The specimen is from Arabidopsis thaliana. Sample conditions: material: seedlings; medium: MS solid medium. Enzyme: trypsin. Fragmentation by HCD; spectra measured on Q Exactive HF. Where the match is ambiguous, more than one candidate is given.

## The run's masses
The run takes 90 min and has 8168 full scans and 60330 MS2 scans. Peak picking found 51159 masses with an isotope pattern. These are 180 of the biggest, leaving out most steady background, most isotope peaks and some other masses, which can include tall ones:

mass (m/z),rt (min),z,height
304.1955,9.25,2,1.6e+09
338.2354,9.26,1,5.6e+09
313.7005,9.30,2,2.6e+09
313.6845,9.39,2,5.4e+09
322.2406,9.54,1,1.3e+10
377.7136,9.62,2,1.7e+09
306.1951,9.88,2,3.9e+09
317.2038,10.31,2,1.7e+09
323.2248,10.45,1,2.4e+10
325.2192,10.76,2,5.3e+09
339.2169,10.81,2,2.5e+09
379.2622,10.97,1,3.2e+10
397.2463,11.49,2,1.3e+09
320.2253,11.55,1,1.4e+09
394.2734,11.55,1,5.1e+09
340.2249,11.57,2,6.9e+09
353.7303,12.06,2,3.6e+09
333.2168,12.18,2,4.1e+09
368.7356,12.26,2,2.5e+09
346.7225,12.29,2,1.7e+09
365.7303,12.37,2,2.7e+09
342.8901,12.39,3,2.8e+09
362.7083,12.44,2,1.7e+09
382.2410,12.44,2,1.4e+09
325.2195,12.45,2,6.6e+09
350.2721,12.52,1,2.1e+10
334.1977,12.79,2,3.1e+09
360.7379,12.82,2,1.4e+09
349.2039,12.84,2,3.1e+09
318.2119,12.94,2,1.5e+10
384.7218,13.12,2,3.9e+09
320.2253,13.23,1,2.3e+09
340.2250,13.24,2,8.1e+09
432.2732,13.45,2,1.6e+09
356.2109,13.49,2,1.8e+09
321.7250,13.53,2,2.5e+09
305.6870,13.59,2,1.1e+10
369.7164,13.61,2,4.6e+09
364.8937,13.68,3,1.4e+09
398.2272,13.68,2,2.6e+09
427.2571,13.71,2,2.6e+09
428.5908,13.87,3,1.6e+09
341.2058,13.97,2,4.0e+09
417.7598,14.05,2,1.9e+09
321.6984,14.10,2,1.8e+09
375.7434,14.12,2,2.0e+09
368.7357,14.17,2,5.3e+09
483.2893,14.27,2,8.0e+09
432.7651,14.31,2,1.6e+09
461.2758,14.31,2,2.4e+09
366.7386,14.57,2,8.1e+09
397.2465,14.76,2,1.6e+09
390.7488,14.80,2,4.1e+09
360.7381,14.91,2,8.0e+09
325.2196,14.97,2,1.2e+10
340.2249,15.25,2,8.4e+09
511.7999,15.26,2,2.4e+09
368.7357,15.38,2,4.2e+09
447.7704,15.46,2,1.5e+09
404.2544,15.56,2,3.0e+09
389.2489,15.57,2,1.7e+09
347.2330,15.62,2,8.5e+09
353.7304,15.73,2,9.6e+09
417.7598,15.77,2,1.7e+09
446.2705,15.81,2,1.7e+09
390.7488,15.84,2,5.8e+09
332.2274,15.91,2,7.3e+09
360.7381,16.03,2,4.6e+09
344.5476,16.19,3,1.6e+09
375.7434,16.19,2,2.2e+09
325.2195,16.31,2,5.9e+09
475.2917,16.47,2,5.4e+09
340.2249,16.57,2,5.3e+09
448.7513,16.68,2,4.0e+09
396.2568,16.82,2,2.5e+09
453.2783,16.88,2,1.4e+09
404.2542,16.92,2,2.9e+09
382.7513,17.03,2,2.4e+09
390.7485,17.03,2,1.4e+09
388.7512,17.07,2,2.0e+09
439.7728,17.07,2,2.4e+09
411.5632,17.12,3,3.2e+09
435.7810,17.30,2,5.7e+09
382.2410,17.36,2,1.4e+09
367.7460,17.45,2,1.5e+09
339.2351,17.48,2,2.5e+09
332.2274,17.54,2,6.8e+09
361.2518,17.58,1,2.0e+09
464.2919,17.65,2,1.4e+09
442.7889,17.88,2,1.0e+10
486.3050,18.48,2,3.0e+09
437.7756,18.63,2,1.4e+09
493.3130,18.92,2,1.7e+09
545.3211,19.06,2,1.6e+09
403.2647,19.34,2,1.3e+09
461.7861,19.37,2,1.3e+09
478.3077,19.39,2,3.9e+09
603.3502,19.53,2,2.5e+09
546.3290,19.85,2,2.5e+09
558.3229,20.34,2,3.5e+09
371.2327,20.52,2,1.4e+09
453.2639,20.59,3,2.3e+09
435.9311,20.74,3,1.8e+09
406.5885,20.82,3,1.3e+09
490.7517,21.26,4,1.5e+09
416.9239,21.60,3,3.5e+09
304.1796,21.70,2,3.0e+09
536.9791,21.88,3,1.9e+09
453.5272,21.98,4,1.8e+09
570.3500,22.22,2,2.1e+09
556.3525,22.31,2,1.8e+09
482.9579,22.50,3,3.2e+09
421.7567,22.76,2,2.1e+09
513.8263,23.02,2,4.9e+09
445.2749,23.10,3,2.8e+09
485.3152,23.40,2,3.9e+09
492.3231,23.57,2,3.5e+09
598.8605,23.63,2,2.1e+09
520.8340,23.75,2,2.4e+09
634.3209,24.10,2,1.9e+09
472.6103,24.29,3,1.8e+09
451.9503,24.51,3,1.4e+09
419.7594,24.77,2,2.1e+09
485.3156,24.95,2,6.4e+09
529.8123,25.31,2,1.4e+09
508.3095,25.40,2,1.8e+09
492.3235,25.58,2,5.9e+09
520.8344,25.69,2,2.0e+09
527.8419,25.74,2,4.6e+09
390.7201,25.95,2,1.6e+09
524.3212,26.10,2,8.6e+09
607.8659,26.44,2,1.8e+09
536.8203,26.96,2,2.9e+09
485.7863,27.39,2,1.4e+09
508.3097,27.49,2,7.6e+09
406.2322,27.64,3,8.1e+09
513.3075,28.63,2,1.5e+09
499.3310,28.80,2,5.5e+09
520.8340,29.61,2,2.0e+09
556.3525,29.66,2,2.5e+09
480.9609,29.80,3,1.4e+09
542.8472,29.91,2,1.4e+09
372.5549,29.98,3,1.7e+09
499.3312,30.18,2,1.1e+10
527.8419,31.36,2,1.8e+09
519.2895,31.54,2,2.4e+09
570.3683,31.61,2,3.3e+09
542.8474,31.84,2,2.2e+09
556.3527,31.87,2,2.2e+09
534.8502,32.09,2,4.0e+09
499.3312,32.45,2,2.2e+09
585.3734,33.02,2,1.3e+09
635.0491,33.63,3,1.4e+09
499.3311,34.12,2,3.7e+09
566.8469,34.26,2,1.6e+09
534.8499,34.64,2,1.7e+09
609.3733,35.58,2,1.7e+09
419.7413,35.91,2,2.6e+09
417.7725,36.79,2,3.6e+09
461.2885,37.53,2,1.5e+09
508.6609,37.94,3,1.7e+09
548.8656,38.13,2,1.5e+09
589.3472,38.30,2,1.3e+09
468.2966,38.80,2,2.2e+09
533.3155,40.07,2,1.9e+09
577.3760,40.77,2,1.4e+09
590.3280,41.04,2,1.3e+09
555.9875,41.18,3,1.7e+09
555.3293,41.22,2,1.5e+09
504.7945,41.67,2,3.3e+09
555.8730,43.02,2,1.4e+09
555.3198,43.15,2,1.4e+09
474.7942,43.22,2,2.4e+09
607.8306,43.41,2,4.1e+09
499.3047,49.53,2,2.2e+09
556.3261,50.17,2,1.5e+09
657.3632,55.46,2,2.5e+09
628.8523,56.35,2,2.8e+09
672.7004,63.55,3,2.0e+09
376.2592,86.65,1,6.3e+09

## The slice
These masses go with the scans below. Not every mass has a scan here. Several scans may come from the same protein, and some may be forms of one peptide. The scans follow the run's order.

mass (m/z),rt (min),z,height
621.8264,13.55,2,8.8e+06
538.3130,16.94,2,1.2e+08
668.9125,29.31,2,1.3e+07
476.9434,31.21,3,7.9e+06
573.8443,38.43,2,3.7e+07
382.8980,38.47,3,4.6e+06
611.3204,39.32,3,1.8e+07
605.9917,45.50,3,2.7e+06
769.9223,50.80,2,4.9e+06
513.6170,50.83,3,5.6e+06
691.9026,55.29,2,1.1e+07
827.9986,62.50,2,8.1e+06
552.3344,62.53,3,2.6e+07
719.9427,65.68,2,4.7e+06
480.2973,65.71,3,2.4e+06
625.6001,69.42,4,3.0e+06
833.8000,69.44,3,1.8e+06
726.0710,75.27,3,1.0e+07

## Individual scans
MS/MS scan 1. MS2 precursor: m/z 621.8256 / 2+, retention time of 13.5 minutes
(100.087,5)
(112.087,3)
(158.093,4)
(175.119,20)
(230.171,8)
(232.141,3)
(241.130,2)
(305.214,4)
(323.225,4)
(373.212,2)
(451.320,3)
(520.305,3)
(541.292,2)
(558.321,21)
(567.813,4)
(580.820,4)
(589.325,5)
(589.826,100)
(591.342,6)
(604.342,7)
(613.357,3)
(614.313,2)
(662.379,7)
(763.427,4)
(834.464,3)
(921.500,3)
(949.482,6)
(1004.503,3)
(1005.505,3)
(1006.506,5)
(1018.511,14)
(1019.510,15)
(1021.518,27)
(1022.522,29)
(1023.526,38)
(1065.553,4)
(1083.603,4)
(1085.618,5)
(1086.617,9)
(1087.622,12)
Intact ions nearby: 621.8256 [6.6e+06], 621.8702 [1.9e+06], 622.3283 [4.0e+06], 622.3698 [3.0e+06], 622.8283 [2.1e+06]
What each peak is: 112.087 R-NH3 immonium | 158.093 y1-NH3 | 175.119 y1 | 305.214 whole tag | 520.305 b3 | 589.826 prec-CH4SO(2+) | 591.342 b4 | 662.379 b5 | 763.427 b6 | 834.464 b7 | 921.500 b8
Call: (tmtpro)-GSAAATASM(ox)R, 90%
From: Protein transport protein Sec61 subunit beta (At2g45070, P38389)

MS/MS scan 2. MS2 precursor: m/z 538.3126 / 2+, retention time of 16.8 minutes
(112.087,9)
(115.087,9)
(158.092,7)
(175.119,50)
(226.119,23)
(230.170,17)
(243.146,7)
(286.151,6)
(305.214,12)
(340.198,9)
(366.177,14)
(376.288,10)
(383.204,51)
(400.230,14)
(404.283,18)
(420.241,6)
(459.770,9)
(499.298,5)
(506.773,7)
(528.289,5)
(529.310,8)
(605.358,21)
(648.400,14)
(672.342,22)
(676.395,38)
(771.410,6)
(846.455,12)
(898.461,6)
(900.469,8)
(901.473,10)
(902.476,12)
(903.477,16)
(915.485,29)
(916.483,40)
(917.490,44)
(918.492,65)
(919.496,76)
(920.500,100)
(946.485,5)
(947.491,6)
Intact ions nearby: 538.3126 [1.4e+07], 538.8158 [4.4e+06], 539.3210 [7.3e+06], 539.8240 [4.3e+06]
What each peak is: 112.087 R-NH3 immonium | 158.092 y1-NH3 | 175.119 y1 | 226.119 int. GAP | 286.151 y2-NH3 | 305.214 whole tag | 376.288 a1 | 383.204 y3-NH3 | 400.230 y3 | 404.283 b1 | 528.289 y5 | 529.310 prec-H2O(2+) | 605.358 b4 | 648.400 a5 | 672.342 y7 | 676.395 b5
Call: (tmtpro)-VGSGAPQR, 99%
From: Protein transport protein Sec61 subunit beta (At2g45070, P38389)

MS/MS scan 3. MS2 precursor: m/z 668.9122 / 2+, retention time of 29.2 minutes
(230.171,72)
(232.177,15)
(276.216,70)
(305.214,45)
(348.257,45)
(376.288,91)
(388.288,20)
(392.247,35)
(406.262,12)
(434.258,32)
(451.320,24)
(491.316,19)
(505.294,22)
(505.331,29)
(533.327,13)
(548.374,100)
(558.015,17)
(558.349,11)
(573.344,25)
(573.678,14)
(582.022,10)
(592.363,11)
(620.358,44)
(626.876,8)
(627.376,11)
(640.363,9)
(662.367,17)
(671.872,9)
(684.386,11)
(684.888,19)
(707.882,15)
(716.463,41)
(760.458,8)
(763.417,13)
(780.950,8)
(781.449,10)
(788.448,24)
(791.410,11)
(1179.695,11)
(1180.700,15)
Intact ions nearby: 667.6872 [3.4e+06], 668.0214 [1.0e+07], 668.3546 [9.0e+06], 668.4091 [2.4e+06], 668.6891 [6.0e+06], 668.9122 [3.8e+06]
What each peak is: none
Call: no reliable match

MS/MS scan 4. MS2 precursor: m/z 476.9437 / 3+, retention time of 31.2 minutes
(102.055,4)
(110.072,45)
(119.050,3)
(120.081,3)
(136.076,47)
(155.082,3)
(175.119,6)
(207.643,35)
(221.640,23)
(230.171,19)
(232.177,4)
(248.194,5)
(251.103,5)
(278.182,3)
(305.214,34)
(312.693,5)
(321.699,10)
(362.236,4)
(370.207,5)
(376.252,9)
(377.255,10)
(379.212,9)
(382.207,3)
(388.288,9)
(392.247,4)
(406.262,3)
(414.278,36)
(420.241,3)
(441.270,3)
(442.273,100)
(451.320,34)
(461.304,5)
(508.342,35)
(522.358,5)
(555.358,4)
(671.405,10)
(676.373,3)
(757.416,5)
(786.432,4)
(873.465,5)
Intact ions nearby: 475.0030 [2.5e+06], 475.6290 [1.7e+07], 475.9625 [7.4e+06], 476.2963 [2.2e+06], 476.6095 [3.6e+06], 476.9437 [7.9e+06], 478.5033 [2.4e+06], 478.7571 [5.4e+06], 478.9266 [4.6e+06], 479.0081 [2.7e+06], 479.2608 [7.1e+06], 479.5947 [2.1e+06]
What each peak is: 110.072 H immonium | 136.076 Y immonium | 221.640 b1(2+) | 278.182 b2(2+) | 305.214 whole tag | 312.693 b3-H2O(2+) | 321.699 b3(2+) | 370.207 b4-H2O(2+) | 379.212 b4(2+) | 414.278 a1 | 442.273 b1 | 451.320 y1 | 508.342 y2 | 555.358 b2 | 671.405 y3 | 757.416 b4 | 786.432 y4 | 873.465 y5
Call: (tmtpro)-HISDYGK(tmtpro) with an M+1 precursor, 99%
From: Pre-mRNA-processing factor 19 homolog 1 (PRP19A, Q94BR4) (or a close relative)

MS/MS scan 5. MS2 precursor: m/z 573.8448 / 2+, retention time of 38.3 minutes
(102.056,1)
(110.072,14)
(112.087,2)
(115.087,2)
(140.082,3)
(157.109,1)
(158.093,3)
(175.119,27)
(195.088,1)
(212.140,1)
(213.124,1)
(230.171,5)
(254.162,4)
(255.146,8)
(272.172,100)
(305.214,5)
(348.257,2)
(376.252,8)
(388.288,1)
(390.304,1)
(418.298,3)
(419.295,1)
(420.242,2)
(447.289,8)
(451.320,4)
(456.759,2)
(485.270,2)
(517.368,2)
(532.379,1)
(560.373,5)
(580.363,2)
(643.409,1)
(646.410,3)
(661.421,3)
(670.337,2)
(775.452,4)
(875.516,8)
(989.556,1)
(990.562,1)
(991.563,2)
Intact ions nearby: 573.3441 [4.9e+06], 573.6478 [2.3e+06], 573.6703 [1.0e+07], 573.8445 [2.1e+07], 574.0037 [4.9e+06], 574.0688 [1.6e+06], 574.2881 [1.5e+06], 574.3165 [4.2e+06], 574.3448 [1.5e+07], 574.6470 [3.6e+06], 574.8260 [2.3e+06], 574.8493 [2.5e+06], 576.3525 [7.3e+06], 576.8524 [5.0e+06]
What each peak is: 112.087 R-NH3 immonium | 157.109 y1-H2O | 158.093 y1-NH3 | 175.119 y1 | 254.162 y2-H2O | 255.146 y2-NH3 | 272.172 y2 | 305.214 whole tag | 348.257 a1 | 376.252 b1 | 419.295 a2 | 447.289 b2 | 532.379 a3 | 560.373 b3 | 643.409 b4-H2O | 661.421 b4 | 875.516 b6
Call: (tmtpro)-AALTVDPR, 99%
From: Single-stranded DNA-binding protein WHY1, chloroplastic (WHY1, Q9M9S3)

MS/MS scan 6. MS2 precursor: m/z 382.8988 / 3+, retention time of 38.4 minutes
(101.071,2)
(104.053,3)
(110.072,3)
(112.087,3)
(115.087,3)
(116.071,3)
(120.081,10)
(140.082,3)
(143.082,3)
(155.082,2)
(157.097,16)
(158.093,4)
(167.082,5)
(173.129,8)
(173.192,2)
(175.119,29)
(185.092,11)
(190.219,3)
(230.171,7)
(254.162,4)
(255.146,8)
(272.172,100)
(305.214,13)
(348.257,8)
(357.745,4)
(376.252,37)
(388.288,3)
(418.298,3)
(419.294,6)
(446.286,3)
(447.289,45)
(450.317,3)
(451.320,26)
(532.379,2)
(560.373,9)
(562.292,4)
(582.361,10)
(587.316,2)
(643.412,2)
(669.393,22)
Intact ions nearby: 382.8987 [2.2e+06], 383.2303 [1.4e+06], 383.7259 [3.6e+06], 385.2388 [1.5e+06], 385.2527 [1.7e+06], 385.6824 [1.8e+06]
The same neutral mass as scan 5, at another charge and at about the same time. The peaks in common include that scan's b1, b2, b3, y1 and y2.
What each peak is: 112.087 R-NH3 immonium | 158.093 y1-NH3 | 175.119 y1 | 254.162 y2-H2O | 255.146 y2-NH3 | 272.172 y2 | 305.214 whole tag | 348.257 a1 | 376.252 b1 | 419.294 a2 | 447.289 b2 | 532.379 a3 | 560.373 b3 | 587.316 y5 | 643.412 b4-H2O
Call: (tmtpro)-AALTVDPR, 99%
From: Single-stranded DNA-binding protein WHY1, chloroplastic (WHY1, Q9M9S3)

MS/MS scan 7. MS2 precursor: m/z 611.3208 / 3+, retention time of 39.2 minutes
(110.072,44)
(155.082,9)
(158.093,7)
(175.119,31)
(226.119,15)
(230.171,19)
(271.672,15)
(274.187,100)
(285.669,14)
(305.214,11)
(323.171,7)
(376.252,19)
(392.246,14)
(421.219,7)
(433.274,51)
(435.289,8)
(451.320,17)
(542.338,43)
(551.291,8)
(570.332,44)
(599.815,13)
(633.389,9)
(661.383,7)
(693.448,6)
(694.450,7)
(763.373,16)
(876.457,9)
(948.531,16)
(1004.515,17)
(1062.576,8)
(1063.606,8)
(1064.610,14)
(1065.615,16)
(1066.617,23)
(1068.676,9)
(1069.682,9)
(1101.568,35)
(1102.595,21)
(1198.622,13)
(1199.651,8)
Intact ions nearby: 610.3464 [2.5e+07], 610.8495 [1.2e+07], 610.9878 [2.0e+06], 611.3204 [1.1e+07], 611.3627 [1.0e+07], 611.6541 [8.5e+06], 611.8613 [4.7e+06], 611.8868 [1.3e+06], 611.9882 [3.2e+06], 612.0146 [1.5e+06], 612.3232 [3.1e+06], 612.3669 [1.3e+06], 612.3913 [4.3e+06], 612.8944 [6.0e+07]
What each peak is: 110.072 H immonium | 158.093 y1-NH3 | 175.119 y1 | 226.119 int. PGA | 285.669 b3(2+) | 305.214 whole tag | 323.171 int. PPGA | 376.252 b1 | 421.219 y3-CH4SO | 433.274 b2 | 542.338 a3 | 570.332 b3 | 763.373 y6-CH4SO | 876.457 y7-CH4SO | 1004.515 y9-CH4SO | 1101.568 y10-CH4SO | 1102.595 b9-NH3 | 1198.622 y11-CH4SO
Call: (tmtpro)-AGHPPGAINVEM(ox)YR, 90%
From: Rhodanese-like domain-containing protein 14, chloroplastic (At4g27700, Q94A65)

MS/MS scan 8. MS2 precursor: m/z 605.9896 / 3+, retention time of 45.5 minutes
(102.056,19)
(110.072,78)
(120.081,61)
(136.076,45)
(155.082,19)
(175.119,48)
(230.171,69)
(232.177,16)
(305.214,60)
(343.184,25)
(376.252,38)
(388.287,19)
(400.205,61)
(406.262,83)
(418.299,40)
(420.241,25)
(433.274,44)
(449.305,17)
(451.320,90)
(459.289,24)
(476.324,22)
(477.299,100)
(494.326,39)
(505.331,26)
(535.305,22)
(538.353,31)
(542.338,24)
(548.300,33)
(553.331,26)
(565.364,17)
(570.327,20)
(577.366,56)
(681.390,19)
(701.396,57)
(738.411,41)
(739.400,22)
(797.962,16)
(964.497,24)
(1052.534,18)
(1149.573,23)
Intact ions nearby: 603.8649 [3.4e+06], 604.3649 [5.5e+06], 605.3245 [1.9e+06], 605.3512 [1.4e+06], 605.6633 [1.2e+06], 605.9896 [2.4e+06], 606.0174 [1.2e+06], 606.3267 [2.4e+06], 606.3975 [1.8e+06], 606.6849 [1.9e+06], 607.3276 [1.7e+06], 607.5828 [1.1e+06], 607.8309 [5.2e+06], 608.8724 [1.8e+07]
Against scan 7, the neutral mass is about 15.99 Da lighter. The peaks in common include scan 7's b1, b2 and y1.
What each peak is: 102.056 E immonium | 110.072 H immonium | 136.076 Y immonium | 175.119 y1 | 305.214 whole tag | 376.252 b1 | 433.274 b2 | 542.338 a3 | 1149.573 y10
Call: (tmtpro)-AGHPPGAINVEMYR, 90%
From: Rhodanese-like domain-containing protein 14, chloroplastic (At4g27700, Q94A65)

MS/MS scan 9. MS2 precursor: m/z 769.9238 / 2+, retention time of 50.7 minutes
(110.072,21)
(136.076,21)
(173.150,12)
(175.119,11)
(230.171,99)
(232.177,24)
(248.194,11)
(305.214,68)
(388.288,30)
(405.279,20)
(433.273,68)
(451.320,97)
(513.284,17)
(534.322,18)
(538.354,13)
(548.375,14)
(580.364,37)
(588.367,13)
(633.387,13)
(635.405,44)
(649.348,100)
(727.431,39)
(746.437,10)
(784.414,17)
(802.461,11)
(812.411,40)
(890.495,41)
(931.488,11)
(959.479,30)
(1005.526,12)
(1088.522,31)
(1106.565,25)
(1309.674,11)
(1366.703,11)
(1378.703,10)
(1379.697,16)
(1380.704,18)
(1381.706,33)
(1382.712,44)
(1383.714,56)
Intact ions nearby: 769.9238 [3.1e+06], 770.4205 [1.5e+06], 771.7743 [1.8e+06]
What each peak is: 136.076 Y immonium | 305.214 whole tag | 405.279 a1 | 433.273 b1 | 451.320 y1 | 534.322 b2 | 580.364 y2 | 649.348 b3 | 727.431 y3 | 784.414 a4 | 812.411 b4 | 890.495 y4 | 931.488 a5 | 959.479 b5 | 1005.526 y5 | 1088.522 b6 | 1106.565 y6
Call: (tmtpro)-QTDYFEK(tmtpro), 99%
From: Single-stranded DNA-binding protein WHY1, chloroplastic (WHY1, Q9M9S3)

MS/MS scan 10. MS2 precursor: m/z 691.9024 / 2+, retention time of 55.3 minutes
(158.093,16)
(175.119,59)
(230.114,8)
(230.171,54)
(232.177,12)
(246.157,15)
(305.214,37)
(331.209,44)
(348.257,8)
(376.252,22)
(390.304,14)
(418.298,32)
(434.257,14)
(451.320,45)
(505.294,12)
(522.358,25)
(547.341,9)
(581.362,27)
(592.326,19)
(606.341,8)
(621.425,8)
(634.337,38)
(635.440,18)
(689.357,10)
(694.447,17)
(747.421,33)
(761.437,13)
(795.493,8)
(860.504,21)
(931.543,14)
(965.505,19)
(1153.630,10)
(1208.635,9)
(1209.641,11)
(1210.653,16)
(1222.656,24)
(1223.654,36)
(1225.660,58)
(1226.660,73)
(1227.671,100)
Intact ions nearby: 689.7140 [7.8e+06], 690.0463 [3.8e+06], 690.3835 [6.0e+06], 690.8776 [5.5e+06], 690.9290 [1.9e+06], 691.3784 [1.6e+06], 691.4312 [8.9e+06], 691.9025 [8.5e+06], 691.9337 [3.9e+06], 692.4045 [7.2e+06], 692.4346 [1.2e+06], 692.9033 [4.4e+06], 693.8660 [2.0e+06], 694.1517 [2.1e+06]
What each peak is: 158.093 y1-NH3 | 175.119 y1 | 305.214 whole tag | 331.209 y3 | 390.304 a1 | 418.298 b1 | 581.362 b2 | 689.357 y6 | 694.447 b3 | 795.493 b4 | 965.505 y8
Call: (tmtpro)-LYITQEGVR, 99%
From: AP-2 complex subunit mu (AP2M, O23140)

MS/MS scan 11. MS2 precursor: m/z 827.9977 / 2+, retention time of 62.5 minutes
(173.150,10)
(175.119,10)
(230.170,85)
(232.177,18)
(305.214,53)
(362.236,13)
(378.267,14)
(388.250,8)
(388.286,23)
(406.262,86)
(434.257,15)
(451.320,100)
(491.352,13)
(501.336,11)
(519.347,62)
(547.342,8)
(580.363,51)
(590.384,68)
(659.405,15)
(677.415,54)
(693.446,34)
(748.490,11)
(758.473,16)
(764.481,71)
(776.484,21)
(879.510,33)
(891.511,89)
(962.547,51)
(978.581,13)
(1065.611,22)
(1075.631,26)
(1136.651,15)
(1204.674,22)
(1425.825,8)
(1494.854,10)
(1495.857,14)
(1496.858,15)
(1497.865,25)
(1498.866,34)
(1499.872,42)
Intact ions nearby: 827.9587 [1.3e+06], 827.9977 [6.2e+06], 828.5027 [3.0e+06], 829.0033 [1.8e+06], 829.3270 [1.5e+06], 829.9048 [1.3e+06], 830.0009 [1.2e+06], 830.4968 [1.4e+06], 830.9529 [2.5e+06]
What each peak is: 305.214 whole tag | 378.267 a1 | 406.262 b1 | 451.320 y1 | 491.352 a2 | 501.336 b2-H2O | 519.347 b2 | 580.363 y2 | 590.384 b3 | 659.405 b4-H2O | 677.415 b4 | 693.446 y3 | 748.490 a5 | 758.473 b5-H2O | 764.481 y4 | 776.484 b5 | 879.510 y5 | 891.511 b6 | 962.547 b7 | 978.581 y6 | 1065.611 y7 | 1075.631 b8 | 1136.651 y8 | 1204.674 b9
Call: (tmtpro)-TLASVDALEK(tmtpro), 99%
From: Pre-mRNA-processing factor 19 homolog 1 (PRP19A, Q94BR4)

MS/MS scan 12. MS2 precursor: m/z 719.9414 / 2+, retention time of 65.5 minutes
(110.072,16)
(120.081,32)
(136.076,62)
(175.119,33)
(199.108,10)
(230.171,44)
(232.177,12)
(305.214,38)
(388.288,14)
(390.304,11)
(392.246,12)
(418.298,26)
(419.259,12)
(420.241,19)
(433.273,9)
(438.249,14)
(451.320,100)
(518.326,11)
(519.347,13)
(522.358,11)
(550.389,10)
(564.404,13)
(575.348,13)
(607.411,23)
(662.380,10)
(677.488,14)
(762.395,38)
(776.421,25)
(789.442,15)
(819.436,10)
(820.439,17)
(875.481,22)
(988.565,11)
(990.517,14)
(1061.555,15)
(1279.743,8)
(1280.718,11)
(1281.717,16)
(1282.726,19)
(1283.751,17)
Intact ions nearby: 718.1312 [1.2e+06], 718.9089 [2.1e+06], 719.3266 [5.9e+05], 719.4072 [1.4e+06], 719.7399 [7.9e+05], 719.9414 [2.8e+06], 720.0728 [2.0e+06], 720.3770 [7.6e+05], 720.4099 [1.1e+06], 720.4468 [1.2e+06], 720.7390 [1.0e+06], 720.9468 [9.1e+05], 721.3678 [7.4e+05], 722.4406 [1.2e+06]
What each peak is: 305.214 whole tag | 392.246 a1 | 420.241 b1 | 451.320 y1 | 564.404 y2 | 677.488 y3 | 762.395 b5 | 875.481 b6 | 988.565 b7
Call: (tmtpro)-DGGLDLIK(tmtpro), 95%
From: Glutamine synthetase cytosolic isozyme 1-5 (GLN1-5, Q8GXW5)
Likely co-fragmented peptide: (tmtpro)-NVGSNVDAVYEVGVK(tmtpro) (3+), giving 518.326 b2 | 550.389 y2 | 575.348 b3 | 607.411 y3 | 662.380 b4 | 776.421 b5 | 990.517 b7 | 1061.555 b8

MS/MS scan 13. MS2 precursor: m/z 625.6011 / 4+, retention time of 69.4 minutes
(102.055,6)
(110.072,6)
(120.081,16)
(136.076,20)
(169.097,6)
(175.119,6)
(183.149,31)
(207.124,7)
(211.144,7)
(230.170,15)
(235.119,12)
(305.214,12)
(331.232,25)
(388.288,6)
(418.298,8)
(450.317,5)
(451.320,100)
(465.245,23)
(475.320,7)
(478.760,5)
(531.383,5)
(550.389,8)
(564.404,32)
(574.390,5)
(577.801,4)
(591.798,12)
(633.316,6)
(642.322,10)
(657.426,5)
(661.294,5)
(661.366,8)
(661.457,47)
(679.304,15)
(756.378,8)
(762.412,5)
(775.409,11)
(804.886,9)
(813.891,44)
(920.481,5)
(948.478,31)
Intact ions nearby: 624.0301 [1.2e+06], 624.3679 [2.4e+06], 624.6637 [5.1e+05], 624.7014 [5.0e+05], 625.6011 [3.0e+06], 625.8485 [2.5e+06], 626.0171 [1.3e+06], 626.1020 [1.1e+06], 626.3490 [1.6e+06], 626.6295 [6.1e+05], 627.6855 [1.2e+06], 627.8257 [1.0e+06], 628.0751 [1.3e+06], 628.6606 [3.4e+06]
What each peak is: 102.055 E immonium | 110.072 H immonium | 183.149 int. PI-CO | 207.124 int. PH-CO | 211.144 int. PI | 235.119 int. PH | 305.214 whole tag | 331.232 y3(2+) | 451.320 y1 | 465.245 b1 | 564.404 y2 | 591.798 b8(2+) | 633.316 b9-H2O(2+) | 642.322 b9(2+) | 661.366 b3 | 661.457 y3 | 679.304 int. PHTLDD | 756.378 b11(2+) | 762.412 b4 | 804.886 b12-H2O(2+) | 813.891 b12(2+) | 920.481 a6 | 948.478 b6
Call: (tmtpro)-C(cam)PVTGEPHTLDDIVPIK(tmtpro), 99%
From: Pre-mRNA-processing factor 19 homolog 1 (PRP19A, Q94BR4)

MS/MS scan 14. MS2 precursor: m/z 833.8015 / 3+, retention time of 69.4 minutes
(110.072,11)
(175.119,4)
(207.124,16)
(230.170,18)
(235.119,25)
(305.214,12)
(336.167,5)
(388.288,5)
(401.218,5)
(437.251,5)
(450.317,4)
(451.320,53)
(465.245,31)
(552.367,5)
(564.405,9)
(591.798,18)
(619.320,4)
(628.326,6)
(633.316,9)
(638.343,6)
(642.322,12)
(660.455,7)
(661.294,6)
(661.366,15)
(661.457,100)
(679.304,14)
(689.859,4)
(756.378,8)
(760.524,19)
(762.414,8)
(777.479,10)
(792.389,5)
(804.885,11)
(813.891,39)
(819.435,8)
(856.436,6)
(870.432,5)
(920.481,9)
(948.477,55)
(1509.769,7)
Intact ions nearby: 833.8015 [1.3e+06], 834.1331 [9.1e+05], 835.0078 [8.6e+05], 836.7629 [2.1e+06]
The same neutral mass as scan 13, in a different charge state and at about the same time. Shared peaks include that scan's b6, b8(2+), b9(2+), b11(2+), b12(2+), y1, y2 and y3.
What each peak is: 110.072 H immonium | 207.124 int. PH-CO | 235.119 int. PH | 305.214 whole tag | 336.167 int. PHT | 437.251 a1 | 451.320 y1 | 465.245 b1 | 564.405 y2 | 591.798 b8(2+) | 633.316 b9-H2O(2+) | 642.322 b9(2+) | 661.366 b3 | 661.457 y3 | 679.304 int. PHTLDD | 689.859 b10-H2O(2+) | 756.378 b11(2+) | 760.524 y4 | 762.414 b4 | 804.885 b12-H2O(2+) | 813.891 b12(2+) | 819.435 b5 | 870.432 b13(2+) | 920.481 a6 | 948.477 b6
Call: (tmtpro)-C(cam)PVTGEPHTLDDIVPIK(tmtpro), 99%
From: Pre-mRNA-processing factor 19 homolog 1 (PRP19A, Q94BR4)

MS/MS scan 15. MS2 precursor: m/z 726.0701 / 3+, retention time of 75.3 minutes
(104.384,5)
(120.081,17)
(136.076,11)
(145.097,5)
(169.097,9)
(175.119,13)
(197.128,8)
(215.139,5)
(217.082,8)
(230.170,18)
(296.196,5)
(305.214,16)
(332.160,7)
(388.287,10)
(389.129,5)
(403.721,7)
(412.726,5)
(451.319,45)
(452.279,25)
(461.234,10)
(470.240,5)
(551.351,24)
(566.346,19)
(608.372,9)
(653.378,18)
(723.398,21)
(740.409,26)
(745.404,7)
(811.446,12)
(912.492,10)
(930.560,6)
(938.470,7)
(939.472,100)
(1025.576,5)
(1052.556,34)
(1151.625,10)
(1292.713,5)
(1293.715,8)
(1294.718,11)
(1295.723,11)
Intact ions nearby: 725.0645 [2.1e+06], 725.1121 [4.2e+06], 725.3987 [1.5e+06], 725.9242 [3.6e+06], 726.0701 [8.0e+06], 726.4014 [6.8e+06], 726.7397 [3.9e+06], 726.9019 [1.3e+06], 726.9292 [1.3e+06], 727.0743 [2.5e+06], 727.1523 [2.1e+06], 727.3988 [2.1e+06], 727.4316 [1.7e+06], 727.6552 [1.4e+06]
What each peak is: 120.081 F immonium | 197.128 int. LT-H2O | 215.139 int. LT | 217.082 int. DT | 305.214 whole tag | 389.129 int. GDTD | 451.319 y1 | 452.279 b1 | 551.351 b2 | 566.346 y2 | 608.372 b3 | 653.378 y3 | 723.398 b4 | 740.409 y4 | 811.446 y5 | 912.492 y6 | 939.472 b6 | 1025.576 y7 | 1052.556 b7 | 1151.625 b8
Call: (tmtpro)-FVGDTDLVLTASSDK(tmtpro), 99%
From: Pre-mRNA-processing factor 19 homolog 1 (PRP19A, Q94BR4)

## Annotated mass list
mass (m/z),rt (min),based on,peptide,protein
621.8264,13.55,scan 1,(tmtpro)-GSAAATASM(ox)R,At2g45070
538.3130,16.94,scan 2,(tmtpro)-VGSGAPQR,At2g45070
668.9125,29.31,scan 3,unassigned,-
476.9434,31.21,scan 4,(tmtpro)-HISDYGK(tmtpro) with an M+1 precursor,PRP19A (or a close relative)
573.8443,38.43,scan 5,(tmtpro)-AALTVDPR,WHY1
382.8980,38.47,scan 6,(tmtpro)-AALTVDPR,WHY1
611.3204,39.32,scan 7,(tmtpro)-AGHPPGAINVEM(ox)YR,At4g27700
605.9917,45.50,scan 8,(tmtpro)-AGHPPGAINVEMYR,At4g27700
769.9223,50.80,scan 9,(tmtpro)-QTDYFEK(tmtpro),WHY1
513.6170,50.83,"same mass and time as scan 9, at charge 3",(tmtpro)-QTDYFEK(tmtpro),WHY1
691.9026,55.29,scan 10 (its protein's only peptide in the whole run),(tmtpro)-LYITQEGVR,AP2M (rests on one peptide)
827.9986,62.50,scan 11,(tmtpro)-TLASVDALEK(tmtpro),PRP19A
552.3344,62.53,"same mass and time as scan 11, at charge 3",(tmtpro)-TLASVDALEK(tmtpro),PRP19A
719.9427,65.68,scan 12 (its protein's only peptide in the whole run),(tmtpro)-DGGLDLIK(tmtpro),GLN1-5 (rests on one peptide)
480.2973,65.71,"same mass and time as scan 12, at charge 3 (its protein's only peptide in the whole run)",(tmtpro)-DGGLDLIK(tmtpro),GLN1-5 (rests on one peptide)
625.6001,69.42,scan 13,(tmtpro)-C(cam)PVTGEPHTLDDIVPIK(tmtpro),PRP19A
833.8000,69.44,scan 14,(tmtpro)-C(cam)PVTGEPHTLDDIVPIK(tmtpro),PRP19A
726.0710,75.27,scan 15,(tmtpro)-FVGDTDLVLTASSDK(tmtpro),PRP19A

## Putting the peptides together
- Scans 1 and 2: 2 peptides of Protein transport protein Sec61 subunit beta (At2g45070, P38389). These scans cover residues 2-19 of its 82 residues.
- Scans 4, 11, 13, 14 and 15: 4 peptides of Pre-mRNA-processing factor 19 homolog 1 (PRP19A, Q94BR4). These scans cover residues 31-54, 199-208 and 272-286 of its 523 residues. 1 of the peptides could also come from a close relative.
- Scans 5, 6 and 9: 2 peptides of Single-stranded DNA-binding protein WHY1, chloroplastic (WHY1, Q9M9S3). These scans cover residues 55-61 and 92-99 of its 263 residues.